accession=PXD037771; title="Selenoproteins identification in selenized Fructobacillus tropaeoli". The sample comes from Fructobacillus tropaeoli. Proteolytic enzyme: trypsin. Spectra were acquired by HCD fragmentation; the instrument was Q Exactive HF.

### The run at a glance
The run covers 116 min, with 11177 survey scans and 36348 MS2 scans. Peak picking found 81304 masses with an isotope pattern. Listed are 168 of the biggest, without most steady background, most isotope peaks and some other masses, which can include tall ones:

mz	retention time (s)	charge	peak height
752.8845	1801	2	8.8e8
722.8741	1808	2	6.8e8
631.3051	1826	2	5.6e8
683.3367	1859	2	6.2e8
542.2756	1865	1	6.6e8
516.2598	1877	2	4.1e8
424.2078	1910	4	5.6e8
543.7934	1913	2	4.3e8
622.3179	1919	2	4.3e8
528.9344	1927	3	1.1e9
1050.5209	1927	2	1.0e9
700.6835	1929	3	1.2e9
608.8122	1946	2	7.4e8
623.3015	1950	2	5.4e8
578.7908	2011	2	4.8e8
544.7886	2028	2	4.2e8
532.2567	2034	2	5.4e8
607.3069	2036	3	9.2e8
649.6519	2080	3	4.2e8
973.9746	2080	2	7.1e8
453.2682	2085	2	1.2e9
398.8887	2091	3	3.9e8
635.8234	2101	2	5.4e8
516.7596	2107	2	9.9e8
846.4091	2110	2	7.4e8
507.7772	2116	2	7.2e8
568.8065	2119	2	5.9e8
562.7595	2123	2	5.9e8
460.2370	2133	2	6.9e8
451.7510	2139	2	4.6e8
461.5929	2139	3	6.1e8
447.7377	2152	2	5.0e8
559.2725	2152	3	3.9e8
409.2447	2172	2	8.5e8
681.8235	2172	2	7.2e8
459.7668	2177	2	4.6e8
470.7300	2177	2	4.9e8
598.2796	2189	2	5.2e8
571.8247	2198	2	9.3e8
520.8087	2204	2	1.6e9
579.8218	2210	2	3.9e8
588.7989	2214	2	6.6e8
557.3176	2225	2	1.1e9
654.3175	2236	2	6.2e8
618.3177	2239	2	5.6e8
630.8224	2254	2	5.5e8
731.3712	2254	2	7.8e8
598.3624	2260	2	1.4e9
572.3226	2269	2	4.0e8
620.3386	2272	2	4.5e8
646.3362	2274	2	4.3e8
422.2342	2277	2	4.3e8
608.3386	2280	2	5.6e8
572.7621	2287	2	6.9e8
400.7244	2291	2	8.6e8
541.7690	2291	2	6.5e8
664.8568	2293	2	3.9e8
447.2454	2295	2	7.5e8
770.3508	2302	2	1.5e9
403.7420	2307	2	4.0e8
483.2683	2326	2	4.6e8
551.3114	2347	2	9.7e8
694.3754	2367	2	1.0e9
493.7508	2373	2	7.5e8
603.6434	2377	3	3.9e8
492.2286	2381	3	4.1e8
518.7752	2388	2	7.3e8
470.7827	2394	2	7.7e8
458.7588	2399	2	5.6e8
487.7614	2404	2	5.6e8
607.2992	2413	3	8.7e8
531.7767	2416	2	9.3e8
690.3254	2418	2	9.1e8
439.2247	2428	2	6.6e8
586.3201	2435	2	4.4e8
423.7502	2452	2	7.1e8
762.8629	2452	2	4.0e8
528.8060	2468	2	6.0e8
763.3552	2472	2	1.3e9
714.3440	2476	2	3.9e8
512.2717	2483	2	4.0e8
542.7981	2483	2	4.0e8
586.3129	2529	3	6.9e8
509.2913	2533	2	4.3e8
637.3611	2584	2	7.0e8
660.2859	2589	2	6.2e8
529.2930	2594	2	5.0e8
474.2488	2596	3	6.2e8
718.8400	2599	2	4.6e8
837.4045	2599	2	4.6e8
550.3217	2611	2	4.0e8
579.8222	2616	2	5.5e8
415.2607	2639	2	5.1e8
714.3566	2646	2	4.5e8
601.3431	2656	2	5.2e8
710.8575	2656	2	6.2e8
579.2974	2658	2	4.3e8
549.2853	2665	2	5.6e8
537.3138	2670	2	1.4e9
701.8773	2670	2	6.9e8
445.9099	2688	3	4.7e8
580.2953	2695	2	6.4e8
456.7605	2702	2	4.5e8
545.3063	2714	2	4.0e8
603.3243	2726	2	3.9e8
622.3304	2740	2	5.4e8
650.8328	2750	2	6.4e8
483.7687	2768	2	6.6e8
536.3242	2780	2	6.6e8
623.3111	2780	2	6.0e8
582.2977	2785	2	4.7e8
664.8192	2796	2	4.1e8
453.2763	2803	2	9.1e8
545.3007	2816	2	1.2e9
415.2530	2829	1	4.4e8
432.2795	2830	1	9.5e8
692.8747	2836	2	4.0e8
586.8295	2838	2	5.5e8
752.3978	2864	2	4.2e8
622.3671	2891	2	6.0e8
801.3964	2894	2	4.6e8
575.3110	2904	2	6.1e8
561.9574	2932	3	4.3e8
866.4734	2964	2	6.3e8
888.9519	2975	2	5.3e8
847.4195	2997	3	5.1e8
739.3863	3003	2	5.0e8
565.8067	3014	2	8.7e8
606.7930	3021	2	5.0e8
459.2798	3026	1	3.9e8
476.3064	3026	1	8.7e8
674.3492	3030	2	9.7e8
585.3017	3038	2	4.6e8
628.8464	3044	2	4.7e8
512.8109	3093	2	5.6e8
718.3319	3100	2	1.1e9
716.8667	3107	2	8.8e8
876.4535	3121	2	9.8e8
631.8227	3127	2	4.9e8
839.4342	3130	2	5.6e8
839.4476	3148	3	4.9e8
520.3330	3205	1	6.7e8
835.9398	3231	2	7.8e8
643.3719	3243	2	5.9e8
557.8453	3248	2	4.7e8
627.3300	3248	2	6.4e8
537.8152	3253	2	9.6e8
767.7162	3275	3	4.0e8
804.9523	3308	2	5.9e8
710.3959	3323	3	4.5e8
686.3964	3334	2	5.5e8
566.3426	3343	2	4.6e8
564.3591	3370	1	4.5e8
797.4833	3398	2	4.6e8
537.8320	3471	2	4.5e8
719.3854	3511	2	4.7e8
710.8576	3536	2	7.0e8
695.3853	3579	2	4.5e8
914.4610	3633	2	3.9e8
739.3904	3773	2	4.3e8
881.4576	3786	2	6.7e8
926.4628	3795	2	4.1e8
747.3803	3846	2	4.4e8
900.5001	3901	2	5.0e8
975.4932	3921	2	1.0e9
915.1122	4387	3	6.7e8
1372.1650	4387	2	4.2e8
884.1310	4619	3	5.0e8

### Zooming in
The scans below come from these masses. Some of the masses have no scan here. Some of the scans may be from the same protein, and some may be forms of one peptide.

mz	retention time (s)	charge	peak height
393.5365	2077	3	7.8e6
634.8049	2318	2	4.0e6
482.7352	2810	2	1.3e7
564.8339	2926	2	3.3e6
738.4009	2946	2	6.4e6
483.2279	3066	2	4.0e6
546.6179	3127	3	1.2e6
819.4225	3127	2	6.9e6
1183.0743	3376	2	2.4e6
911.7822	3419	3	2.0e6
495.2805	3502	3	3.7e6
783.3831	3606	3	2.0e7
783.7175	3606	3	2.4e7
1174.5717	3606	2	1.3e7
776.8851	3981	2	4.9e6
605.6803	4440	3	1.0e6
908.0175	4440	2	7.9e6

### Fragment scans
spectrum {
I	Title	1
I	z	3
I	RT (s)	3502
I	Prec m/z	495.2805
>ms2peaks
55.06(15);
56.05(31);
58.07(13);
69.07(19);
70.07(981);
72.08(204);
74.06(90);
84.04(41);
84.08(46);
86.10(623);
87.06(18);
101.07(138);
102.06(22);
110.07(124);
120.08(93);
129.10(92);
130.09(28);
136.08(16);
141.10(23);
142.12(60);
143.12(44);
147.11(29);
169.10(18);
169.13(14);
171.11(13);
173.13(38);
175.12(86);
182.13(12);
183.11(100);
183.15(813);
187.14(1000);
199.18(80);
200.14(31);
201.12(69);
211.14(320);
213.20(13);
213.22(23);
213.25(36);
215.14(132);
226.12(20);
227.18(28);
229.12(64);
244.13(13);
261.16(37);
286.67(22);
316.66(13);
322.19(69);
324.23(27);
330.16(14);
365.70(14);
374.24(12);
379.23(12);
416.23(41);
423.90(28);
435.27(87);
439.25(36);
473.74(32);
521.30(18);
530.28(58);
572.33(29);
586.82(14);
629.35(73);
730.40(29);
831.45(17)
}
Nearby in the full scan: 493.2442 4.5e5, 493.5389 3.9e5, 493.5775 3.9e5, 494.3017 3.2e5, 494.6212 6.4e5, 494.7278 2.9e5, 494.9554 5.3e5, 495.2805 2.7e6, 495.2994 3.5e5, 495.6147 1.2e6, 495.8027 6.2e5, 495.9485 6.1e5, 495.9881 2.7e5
Ion assignments: 187.14 is a2, 70.07 is imm. P, 183.15 is IP-CO internal, 86.10 is imm. L/I, 211.14 is IP internal, 215.14 is b2, 110.07 is imm. H, 120.08 is imm. F, 74.06 is a1, 435.27 is y3, 175.12 is y1, 199.18 is IL-CO internal, 629.35 is y5, 201.12 is LD-CO internal, 322.19 is y2, 229.12 is LD internal, 530.28 is y9^2+, 416.23 is y7^2+, 439.25 is PILD internal, 473.74 is y8^2+, 730.40 is y6, 572.33 is y4, 423.90 is y11^3+, 227.18 is IL internal, 324.23 is IPI internal, 286.67 is y4^2+, 831.45 is y7, 586.82 is y10^2+, 330.16 is LDT internal, 365.70 is y6^2+
Likeliest peptide: TIPILDTTGHLFR, high

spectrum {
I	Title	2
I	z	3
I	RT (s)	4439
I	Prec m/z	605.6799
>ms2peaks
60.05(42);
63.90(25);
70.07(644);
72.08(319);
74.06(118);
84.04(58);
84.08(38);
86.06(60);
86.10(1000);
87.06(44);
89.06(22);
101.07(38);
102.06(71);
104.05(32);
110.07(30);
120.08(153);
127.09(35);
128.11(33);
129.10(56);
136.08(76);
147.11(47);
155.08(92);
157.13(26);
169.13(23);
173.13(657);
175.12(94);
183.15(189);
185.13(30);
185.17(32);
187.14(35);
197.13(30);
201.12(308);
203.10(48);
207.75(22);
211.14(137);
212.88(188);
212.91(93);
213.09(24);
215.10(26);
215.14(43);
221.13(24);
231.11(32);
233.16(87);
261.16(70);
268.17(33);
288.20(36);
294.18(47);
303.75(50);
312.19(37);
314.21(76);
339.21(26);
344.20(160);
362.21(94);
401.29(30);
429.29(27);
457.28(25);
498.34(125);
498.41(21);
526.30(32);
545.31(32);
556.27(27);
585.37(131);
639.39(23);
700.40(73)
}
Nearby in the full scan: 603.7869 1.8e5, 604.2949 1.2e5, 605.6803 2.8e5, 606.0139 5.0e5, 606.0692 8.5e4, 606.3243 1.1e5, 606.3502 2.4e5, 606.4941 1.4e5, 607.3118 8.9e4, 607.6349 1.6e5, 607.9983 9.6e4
Ion assignments: 86.10 is imm. L/I, 173.13 is a2, 70.07 is imm. P, 201.12 is b2, 183.15 is LP-CO internal, 344.20 is LFT-H2O internal, 120.08 is imm. F, 211.14 is LP internal, 585.37 is y5, 498.34 is y4, 74.06 is imm. T, 175.12 is y1, 362.21 is LFT internal, 233.16 is LF-CO internal, 314.21 is b3, 700.40 is y6, 102.06 is imm. E, 261.16 is LF internal, 84.04 is imm. E-H2O, 294.18 is TLP-H2O internal, 215.14 is TL internal, 60.05 is a1, 312.19 is TLP internal, 288.20 is y2, 187.14 is TL-CO internal, 401.29 is y3, 197.13 is TL-H2O internal
Likeliest peptide: SILFTLPLTEDSPILR, high

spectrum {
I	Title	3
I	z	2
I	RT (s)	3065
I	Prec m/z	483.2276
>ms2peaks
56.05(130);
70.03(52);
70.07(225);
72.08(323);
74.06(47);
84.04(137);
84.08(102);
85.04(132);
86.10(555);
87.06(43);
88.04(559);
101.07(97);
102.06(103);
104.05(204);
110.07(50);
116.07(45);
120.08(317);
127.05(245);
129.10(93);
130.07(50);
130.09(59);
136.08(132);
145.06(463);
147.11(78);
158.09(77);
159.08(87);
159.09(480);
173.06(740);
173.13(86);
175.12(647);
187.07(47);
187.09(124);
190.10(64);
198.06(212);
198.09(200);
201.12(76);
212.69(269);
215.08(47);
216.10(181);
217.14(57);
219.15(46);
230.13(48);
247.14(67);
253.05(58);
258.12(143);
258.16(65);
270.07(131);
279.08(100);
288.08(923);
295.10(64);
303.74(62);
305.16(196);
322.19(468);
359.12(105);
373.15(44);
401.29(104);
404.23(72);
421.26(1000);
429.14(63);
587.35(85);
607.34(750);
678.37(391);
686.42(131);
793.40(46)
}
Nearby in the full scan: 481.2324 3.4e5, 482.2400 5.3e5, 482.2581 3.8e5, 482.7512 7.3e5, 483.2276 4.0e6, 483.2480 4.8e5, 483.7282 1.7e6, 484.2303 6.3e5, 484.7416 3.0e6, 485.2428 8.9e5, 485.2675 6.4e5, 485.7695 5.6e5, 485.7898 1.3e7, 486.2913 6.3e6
Ion assignments: 421.26 is y3, 288.08 is b3, 607.34 is y4, 173.06 is b2, 175.12 is y1, 88.04 is a1, 159.09 is imm. W, 322.19 is y2, 145.06 is a2, 678.37 is y5, 72.08 is imm. V, 120.08 is imm. F, 305.16 is y2-NH3, 258.12 is AW internal, 270.07 is b3-H2O, 359.12 is b4, 159.08 is DA-CO internal, 158.09 is y1-NH3, 404.23 is y3-NH3, 247.14 is VF internal, 230.13 is AW-CO internal, 187.07 is DA internal, 219.15 is VF-CO internal, 793.40 is y6, 373.15 is DAW internal
Likeliest peptide: N[Deamidated]GDAWVFR, high

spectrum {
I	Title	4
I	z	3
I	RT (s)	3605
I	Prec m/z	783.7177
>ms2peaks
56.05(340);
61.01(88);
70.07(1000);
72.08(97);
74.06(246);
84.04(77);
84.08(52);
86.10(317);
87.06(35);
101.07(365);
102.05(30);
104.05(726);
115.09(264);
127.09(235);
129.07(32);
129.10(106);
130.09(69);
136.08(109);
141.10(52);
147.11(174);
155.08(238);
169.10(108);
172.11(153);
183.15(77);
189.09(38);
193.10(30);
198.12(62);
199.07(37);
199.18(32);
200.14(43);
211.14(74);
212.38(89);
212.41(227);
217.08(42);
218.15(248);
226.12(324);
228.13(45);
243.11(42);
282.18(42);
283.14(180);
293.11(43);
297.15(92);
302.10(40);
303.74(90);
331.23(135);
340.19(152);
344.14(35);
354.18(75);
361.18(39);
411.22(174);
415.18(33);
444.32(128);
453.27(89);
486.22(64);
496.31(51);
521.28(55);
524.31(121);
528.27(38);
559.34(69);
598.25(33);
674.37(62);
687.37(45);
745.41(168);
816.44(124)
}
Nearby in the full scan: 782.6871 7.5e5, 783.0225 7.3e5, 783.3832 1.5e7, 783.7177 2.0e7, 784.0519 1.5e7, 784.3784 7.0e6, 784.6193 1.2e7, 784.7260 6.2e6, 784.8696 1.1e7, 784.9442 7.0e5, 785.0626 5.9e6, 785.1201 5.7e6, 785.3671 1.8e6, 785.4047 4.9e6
Ion assignments: 70.07 is imm. P, 104.05 is imm. M, 101.07 is imm. Q, 226.12 is PQ internal, 86.10 is imm. L/I, 218.15 is y2, 74.06 is y1^2+, 155.08 is GP internal, 127.09 is GP-CO internal, 283.14 is GPQ internal, 147.11 is y1, 411.22 is b4, 745.41 is y7, 340.19 is PLE internal, 331.23 is y3, 444.32 is y4, 816.44 is y8, 524.31 is b5, 136.08 is imm. Y, 169.10 is b2, 129.10 is y1-H2O, 297.15 is PQA internal, 453.27 is PLEI internal, 84.04 is imm. E-H2O, 183.15 is PL-CO internal, 354.18 is GPQA internal, 211.14 is PL internal, 130.09 is y1-NH3, 559.34 is y5, 198.12 is PQ-CO internal, 674.37 is y6, 521.28 is y10^2+, 141.10 is a2, 84.08 is imm. K-NH3, 496.31 is a5, 687.37 is b6, 293.11 is YE internal, 200.14 is y2-H2O, 217.08 is ES internal, 282.18 is b3, 302.10 is ADD internal, 189.09 is ES-CO internal, 199.07 is ES-H2O internal, 344.14 is DDL internal, 598.25 is PQAADD internal, 415.18 is ADDL internal, 102.05 is imm. E
Likeliest peptide: APLEIYESDTMGPQAADDLLAK via the M+1 peak, high

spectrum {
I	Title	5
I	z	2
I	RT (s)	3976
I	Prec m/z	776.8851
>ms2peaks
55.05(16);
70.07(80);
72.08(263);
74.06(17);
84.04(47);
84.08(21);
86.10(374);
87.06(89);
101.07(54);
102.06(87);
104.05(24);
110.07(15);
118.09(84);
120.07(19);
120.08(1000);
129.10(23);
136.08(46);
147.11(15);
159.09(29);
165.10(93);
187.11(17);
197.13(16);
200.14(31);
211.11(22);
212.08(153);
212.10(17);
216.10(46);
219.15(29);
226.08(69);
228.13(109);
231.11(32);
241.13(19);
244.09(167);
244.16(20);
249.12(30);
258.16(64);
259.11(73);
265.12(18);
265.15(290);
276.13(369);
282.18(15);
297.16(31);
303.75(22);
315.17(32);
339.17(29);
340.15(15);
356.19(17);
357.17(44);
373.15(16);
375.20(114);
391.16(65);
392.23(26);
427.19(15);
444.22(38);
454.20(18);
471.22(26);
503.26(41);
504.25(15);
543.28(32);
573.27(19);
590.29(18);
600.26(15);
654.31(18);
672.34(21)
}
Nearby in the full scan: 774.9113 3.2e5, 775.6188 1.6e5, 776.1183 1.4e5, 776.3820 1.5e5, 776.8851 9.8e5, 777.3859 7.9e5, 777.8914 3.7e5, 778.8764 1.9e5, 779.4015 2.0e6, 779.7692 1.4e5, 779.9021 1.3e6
Ion assignments: 120.08 is imm. F, 86.10 is imm. L/I, 276.13 is b2, 265.15 is y2, 72.08 is imm. V, 244.09 is EN internal, 375.20 is b3, 228.13 is QV internal, 87.06 is imm. N, 102.06 is imm. E, 118.09 is y1, 259.11 is b2-NH3, 226.08 is EN-H2O internal, 391.16 is NEF internal, 101.07 is imm. Q, 84.04 is imm. E-H2O, 216.10 is QS internal, 503.26 is b4, 315.17 is VQS internal, 200.14 is QV-CO internal, 297.16 is VQS-H2O internal, 471.22 is ENLN internal, 672.34 is b6-NH3, 573.27 is b5-NH3, 590.29 is b5, 356.19 is QVQ internal, 187.11 is SV internal, 373.15 is NEF-H2O internal
Likeliest peptide: FQVQSVENLNEFV, high

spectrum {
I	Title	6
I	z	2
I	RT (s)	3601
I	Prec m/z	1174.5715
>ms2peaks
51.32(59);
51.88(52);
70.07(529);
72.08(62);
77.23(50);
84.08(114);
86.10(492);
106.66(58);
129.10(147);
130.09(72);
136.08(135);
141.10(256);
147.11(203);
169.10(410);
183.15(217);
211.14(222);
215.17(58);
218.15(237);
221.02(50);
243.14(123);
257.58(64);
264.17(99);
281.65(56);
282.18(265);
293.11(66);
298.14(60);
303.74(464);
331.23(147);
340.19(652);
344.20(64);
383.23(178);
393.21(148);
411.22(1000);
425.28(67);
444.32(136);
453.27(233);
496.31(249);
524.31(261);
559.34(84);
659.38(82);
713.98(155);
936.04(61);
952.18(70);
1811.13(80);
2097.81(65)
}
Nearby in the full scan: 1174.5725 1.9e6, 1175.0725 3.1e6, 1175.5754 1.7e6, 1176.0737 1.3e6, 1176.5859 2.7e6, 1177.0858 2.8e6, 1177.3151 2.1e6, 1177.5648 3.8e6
Ion assignments: 411.22 is b4, 340.19 is PLE internal, 70.07 is imm. P, 86.10 is imm. L/I, 169.10 is b2, 282.18 is b3, 524.31 is b5, 141.10 is a2, 496.31 is a5, 218.15 is y2, 453.27 is PLEI internal, 211.14 is PL internal, 183.15 is PL-CO internal, 147.11 is y1, 383.23 is a4, 393.21 is b4-H2O, 129.10 is y1-H2O, 331.23 is y3, 444.32 is y4, 136.08 is imm. Y, 243.14 is LE internal, 84.08 is imm. K-NH3, 264.17 is b3-H2O, 559.34 is y5, 130.09 is y1-NH3
Likeliest peptide: APLEIYESDTMGPQAADDLLAK, fairly high

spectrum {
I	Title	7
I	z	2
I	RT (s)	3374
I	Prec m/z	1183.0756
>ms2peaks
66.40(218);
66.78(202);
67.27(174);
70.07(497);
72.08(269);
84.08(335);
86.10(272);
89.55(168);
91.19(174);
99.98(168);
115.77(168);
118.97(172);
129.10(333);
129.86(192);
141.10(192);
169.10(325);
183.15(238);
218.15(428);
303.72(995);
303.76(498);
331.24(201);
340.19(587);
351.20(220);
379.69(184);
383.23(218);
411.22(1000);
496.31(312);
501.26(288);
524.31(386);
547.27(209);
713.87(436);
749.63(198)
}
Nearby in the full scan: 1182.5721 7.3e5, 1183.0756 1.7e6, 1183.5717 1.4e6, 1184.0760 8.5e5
Ion assignments: 411.22 is b4, 340.19 is PLE internal, 70.07 is imm. P, 218.15 is y2, 524.31 is b5, 84.08 is imm. K-NH3, 129.10 is y1-H2O, 169.10 is b2, 496.31 is a5, 86.10 is imm. L/I, 383.23 is a4, 331.24 is y3, 141.10 is a2
Likeliest peptide: APLEIYESDTM[Oxidation]GPQAADDLLAK via the M+1 peak, low

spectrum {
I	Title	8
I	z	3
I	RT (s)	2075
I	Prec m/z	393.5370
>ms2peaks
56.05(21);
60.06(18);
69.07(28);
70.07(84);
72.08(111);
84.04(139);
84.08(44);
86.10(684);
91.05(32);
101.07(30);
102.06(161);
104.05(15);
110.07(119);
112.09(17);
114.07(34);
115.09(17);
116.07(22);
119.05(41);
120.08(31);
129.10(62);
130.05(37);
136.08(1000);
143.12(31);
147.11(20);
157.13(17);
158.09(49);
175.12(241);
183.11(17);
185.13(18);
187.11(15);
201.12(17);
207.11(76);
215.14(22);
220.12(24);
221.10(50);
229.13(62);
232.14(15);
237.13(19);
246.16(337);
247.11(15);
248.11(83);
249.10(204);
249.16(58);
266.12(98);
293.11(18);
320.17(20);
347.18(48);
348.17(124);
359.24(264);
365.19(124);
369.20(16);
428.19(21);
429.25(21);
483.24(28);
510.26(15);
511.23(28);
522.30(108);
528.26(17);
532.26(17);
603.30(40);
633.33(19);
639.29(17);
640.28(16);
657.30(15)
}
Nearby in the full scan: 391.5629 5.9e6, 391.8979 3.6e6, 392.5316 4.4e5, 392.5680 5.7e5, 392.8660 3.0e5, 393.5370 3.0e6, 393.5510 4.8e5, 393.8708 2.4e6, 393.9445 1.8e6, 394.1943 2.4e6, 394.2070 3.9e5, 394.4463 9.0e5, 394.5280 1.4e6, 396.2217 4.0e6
Ion assignments: 136.08 is imm. Y, 86.10 is imm. L/I, 246.16 is y2, 359.24 is y3, 175.12 is y1, 249.10 is b2-NH3, 102.06 is imm. E, 84.04 is imm. E-H2O, 365.19 is b3, 348.17 is b3-NH3, 110.07 is imm. H, 72.08 is imm. V, 522.30 is y4, 266.12 is b2, 248.11 is b2-H2O, 229.13 is y2-NH3, 158.09 is y1-NH3, 347.18 is b3-H2O, 101.07 is a1, 511.23 is b4-NH3, 237.13 is HV internal, 633.33 is y5-H2O, 293.11 is YE internal, 185.13 is IA internal, 639.29 is b5-H2O, 112.09 is imm. R-NH3, 528.26 is b4, 157.13 is IA-CO internal, 657.30 is b5
Likeliest peptide: QHVYEYIAR, high

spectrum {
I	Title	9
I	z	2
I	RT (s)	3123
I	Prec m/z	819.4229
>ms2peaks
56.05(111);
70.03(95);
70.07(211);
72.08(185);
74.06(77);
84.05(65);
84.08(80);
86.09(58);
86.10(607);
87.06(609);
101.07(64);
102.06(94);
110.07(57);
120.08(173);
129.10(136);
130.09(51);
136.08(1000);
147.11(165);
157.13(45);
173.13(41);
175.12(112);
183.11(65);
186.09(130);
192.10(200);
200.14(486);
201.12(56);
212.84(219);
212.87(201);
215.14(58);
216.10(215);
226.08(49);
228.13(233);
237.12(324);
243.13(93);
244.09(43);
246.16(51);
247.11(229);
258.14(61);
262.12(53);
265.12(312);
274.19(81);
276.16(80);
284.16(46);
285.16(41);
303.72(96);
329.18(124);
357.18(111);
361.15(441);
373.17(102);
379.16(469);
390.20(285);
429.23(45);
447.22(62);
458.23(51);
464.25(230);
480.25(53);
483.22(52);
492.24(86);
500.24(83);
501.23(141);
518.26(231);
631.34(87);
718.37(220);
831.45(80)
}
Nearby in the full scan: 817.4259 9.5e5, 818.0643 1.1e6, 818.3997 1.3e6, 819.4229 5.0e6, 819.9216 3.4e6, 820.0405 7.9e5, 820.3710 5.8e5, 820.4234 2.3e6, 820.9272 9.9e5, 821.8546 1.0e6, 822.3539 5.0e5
Ion assignments: 136.08 is imm. Y, 87.06 is imm. N, 86.10 is imm. L/I, 200.14 is NI-CO internal, 379.16 is b3, 361.15 is b3-H2O, 237.12 is a2, 265.12 is b2, 390.20 is y3, 228.13 is NI internal, 518.26 is y4, 464.25 is a4, 247.11 is b2-H2O, 718.37 is y6, 216.10 is TN internal, 72.08 is imm. V, 147.11 is y1, 501.23 is y4-NH3, 129.10 is y1-H2O, 329.18 is TNI internal, 357.18 is NIE internal, 373.17 is y3-NH3, 102.06 is imm. E, 243.13 is IE internal, 631.34 is y5, 492.24 is b4, 500.24 is y4-H2O, 84.08 is imm. K-NH3, 831.45 is y7, 276.16 is y2, 74.06 is imm. T, 183.11 is LS-H2O internal, 84.05 is imm. E-H2O, 101.07 is imm. Q, 258.14 is y2-H2O, 215.14 is IE-CO internal, 201.12 is LS internal, 130.09 is y1-NH3, 458.23 is TNIE internal, 226.08 is NE-H2O internal, 244.09 is NE internal, 173.13 is LS-CO internal
Likeliest peptide: YTNIESVLSIQNEK, high

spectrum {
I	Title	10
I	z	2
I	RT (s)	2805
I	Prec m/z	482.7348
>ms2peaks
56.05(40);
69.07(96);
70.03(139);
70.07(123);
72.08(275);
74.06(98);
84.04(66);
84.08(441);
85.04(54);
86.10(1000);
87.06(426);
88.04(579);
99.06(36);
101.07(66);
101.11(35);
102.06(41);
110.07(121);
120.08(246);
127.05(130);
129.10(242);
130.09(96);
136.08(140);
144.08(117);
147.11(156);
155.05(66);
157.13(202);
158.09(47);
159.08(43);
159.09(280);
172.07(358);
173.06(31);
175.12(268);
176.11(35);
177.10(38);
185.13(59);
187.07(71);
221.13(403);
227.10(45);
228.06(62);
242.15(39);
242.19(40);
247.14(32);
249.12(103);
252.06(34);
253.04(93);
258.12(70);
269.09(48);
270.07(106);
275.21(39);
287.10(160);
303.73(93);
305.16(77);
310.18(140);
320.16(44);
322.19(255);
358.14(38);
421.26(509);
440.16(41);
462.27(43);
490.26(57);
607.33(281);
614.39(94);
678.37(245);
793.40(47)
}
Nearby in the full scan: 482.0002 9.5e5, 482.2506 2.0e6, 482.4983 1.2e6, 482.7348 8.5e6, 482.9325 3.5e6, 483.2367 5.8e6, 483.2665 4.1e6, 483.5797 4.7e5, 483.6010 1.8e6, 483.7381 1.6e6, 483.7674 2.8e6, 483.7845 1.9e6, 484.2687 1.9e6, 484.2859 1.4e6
Compared with scan 3, the neutral mass is about 0.99 Da lighter. The peaks in common include scan 3's y1, y2, y3, y4, y5 and y6. Shifted by that mass: that scan's b2 to 172.07, b3 to 287.10, b4 to 358.14.
Ion assignments: 88.04 is imm. D, 421.26 is y3, 87.06 is a1, 172.07 is b2, 607.33 is y4, 159.09 is imm. W, 72.08 is imm. V, 175.12 is y1, 322.19 is y2, 120.08 is imm. F, 678.37 is y5, 287.10 is b3, 144.08 is a2, 270.07 is b3-NH3, 305.16 is y2-NH3, 187.07 is DA internal, 258.12 is AW internal, 155.05 is b2-NH3, 269.09 is b3-H2O, 158.09 is y1-NH3, 793.40 is y6, 159.08 is DA-CO internal, 358.14 is b4, 247.14 is VF internal, 173.06 is GD internal
Likeliest peptide: NGDAWVFR, high

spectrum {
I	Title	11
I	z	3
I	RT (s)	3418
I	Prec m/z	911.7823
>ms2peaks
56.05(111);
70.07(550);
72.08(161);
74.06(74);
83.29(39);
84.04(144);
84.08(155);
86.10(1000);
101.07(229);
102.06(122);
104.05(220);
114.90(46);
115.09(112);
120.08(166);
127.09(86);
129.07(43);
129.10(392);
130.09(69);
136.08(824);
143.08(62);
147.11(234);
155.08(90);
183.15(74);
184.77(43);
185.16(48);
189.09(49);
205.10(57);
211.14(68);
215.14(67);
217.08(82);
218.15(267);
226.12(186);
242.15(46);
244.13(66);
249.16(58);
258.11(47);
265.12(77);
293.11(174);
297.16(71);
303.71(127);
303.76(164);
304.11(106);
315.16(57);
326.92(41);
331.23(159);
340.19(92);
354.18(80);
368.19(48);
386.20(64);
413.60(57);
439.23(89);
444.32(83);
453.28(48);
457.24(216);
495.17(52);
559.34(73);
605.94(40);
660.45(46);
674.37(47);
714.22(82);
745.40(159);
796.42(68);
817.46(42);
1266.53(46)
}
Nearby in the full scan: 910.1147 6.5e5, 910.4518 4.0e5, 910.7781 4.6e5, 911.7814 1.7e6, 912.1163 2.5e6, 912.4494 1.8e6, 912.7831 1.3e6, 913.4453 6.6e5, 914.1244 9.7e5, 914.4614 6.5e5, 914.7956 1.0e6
Relative to scan 6, this peptide measures about 385.20 Da heavier. Recurring here: that scan's y1, y2, y3, y4 and y5. Moved by the same mass: that scan's b4 to 796.42 (b8 here).
Ion assignments: 86.10 is imm. L/I, 136.08 is imm. Y, 70.07 is imm. P, 129.10 is y1-H2O, 218.15 is y2, 147.11 is y1, 101.07 is imm. Q, 104.05 is imm. M, 457.24 is b5, 226.12 is PQ internal, 293.11 is YE internal, 745.40 is y7, 331.23 is y3, 84.08 is imm. K-NH3, 84.04 is imm. E-H2O, 102.06 is imm. E, 115.09 is a2, 304.11 is SDT internal, 340.19 is PLE internal, 155.08 is GP internal, 439.23 is b5-H2O, 127.09 is GP-CO internal, 444.32 is y4, 217.08 is ES internal, 354.18 is GPQA internal, 265.12 is YE-CO internal, 74.06 is y1^2+, 183.15 is PL-CO internal, 559.34 is y5, 297.16 is PQA internal, 130.09 is y1-NH3, 796.42 is b8, 211.14 is PL internal, 244.13 is DK internal, 386.20 is b4, 143.08 is b2, 315.16 is ADK internal, 495.17 is YESD internal, 189.09 is ES-CO internal, 368.19 is b4-H2O, 674.37 is y6, 258.11 is b3
Likeliest peptide: AADKAPLEIYESDTMGPQAADDLLAK, fairly high

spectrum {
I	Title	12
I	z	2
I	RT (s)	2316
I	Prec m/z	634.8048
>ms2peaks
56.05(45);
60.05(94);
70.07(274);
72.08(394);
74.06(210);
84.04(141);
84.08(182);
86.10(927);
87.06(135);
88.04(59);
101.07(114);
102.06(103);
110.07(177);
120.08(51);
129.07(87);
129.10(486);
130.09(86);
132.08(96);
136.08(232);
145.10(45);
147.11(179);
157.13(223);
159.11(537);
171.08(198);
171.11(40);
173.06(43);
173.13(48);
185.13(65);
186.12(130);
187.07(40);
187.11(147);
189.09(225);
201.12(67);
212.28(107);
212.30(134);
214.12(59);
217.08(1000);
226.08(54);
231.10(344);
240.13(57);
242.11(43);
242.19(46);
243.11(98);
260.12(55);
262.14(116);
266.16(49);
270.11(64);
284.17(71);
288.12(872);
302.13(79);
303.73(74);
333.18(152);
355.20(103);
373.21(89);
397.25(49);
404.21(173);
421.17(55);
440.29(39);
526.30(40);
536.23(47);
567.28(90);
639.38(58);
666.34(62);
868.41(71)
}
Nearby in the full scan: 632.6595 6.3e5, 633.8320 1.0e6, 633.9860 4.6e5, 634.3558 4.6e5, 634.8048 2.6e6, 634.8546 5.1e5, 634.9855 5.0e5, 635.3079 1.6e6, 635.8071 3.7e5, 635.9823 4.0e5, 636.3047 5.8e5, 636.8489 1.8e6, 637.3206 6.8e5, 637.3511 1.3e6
Ion assignments: 217.08 is b2, 86.10 is imm. L/I, 288.12 is b3, 129.10 is y1-H2O, 72.08 is imm. V, 136.08 is imm. Y, 189.09 is a2, 157.13 is AI-CO internal, 74.06 is a1, 84.08 is imm. K-NH3, 147.11 is y1, 404.21 is y4, 333.18 is y3, 262.14 is y2, 60.05 is imm. S, 567.28 is y5, 130.09 is y1-NH3, 302.13 is SDV internal, 868.41 is y8, 201.12 is IS internal, 185.13 is AI internal, 270.11 is b3-H2O, 666.34 is y6, 88.04 is imm. D, 260.12 is a3, 421.17 is YAAD internal, 173.13 is IS-CO internal, 187.07 is DA internal
Likeliest peptide: TDAISDVYAADK, high

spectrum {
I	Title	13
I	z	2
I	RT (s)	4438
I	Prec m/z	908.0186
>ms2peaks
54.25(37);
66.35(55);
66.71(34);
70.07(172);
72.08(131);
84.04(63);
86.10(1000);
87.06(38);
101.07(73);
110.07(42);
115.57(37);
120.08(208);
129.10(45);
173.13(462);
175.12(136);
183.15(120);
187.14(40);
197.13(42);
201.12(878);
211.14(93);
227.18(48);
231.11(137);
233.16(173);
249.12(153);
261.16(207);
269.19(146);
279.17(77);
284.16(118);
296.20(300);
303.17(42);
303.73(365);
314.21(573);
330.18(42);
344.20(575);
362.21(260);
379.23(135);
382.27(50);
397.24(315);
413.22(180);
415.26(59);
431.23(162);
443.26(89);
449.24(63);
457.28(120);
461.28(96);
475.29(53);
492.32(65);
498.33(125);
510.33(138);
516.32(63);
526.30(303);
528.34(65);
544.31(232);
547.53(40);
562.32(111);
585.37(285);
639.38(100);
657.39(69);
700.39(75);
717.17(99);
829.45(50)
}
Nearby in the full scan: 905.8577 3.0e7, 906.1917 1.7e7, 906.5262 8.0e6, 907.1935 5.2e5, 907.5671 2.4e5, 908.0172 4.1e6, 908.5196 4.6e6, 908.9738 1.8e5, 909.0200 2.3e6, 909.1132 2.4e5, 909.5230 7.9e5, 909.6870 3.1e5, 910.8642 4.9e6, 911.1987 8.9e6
The same neutral mass as scan 2, at another charge and at about the same time. Shared peaks include scan 2's b2, b3, y1, y4, y5 and y6.
Ion assignments: 86.10 is imm. L/I, 201.12 is b2, 344.20 is LFT-H2O internal, 314.21 is b3, 173.13 is a2, 296.20 is b3-H2O, 585.37 is y5, 362.21 is LFT internal, 544.31 is b5-H2O, 120.08 is imm. F, 261.16 is LF internal, 233.16 is LF-CO internal, 70.07 is imm. P, 249.12 is FT internal, 231.11 is FT-H2O internal, 175.12 is y1, 498.33 is y4, 183.15 is LP-CO internal, 562.32 is b5, 461.28 is b4, 211.14 is LP internal, 443.26 is b4-H2O, 700.39 is y6, 657.39 is b6-H2O, 84.04 is imm. E-H2O, 475.29 is ILFT internal, 829.45 is y7, 227.18 is IL internal
Likeliest peptide: SILFTLPLTEDSPILR, high

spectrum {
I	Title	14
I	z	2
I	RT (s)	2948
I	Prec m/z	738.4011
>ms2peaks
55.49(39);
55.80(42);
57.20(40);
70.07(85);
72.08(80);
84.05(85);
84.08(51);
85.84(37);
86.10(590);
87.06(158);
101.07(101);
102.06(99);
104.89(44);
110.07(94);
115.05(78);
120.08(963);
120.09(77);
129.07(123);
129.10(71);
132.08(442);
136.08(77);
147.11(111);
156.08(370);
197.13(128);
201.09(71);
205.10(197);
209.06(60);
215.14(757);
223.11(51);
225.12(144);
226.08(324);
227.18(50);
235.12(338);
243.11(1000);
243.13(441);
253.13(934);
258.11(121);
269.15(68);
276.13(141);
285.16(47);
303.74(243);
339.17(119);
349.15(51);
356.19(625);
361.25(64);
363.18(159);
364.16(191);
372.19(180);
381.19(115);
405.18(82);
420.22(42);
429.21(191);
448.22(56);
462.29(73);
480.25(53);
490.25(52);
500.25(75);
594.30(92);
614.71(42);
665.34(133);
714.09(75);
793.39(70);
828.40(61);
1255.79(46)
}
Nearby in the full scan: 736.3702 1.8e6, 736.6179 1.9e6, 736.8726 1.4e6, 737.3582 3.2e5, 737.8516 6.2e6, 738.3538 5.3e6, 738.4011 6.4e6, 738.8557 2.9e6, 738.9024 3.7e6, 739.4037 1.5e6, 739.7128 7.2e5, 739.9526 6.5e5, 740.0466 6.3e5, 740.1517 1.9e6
Ion assignments: 243.11 is b2, 356.19 is b3, 86.10 is imm. L/I, 226.08 is b2-NH3, 87.06 is a1, 339.17 is b3-NH3, 147.11 is y1, 101.07 is imm. Q, 102.06 is imm. E, 84.05 is imm. E-H2O, 462.29 is y4, 129.10 is y1-H2O, 793.39 is y7, 361.25 is y3, 84.08 is imm. K-NH3
Likeliest peptide: NQLLTISEDTTIK, high

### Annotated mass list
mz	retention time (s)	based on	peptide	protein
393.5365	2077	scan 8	QHVYEYIAR	UPF0053 family (TlyC) (A0A3F3GZ85)
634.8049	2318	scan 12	TDAISDVYAADK	zwf
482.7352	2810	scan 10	NGDAWVFR	zwf
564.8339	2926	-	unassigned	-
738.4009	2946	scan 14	NQLLTISEDTTIK	UPF0053 family (TlyC) (A0A3F3GZ85)
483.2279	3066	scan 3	N[Deamidated]GDAWVFR	zwf
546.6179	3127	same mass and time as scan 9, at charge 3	YTNIESVLSIQNEK	UPF0053 family (TlyC) (A0A3F3GZ85)
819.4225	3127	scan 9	YTNIESVLSIQNEK	UPF0053 family (TlyC) (A0A3F3GZ85)
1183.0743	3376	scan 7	APLEIYESDTM[Oxidation]GPQAADDLLAK via the M+1 peak (uncertain)	zwf, if the peptide is right
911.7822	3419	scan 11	AADKAPLEIYESDTMGPQAADDLLAK	zwf
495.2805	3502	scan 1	TIPILDTTGHLFR	UPF0053 family (TlyC) (A0A3F3GZ85)
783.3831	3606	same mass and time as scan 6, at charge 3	APLEIYESDTMGPQAADDLLAK	zwf
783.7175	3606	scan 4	APLEIYESDTMGPQAADDLLAK via the M+1 peak	zwf
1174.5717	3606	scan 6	APLEIYESDTMGPQAADDLLAK	zwf
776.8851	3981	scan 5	FQVQSVENLNEFV	UPF0053 family (TlyC) (A0A3F3GZ85)
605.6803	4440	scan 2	SILFTLPLTEDSPILR	UPF0053 family (TlyC) (A0A3F3GZ85)
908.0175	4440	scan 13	SILFTLPLTEDSPILR	UPF0053 family (TlyC) (A0A3F3GZ85)

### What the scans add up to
- Scans 1, 2, 5, 8, 9, 13 and 14: 6 peptides of UPF0053 family (TlyC) (FTRO_0040510, A0A3F3GZ85). These scans cover residues 11-23, 39-51, 57-65, 160-173, 178-193 and 204-216 of its 216 residues.
- Scans 3, 4, 6, 10, 11 and 12: 4 peptides of Glucose-6-phosphate 1-dehydrogenase (zwf, A0ABN9YYD4). These scans cover residues 443-484 of its 486 residues. Scan 7 may belong here too.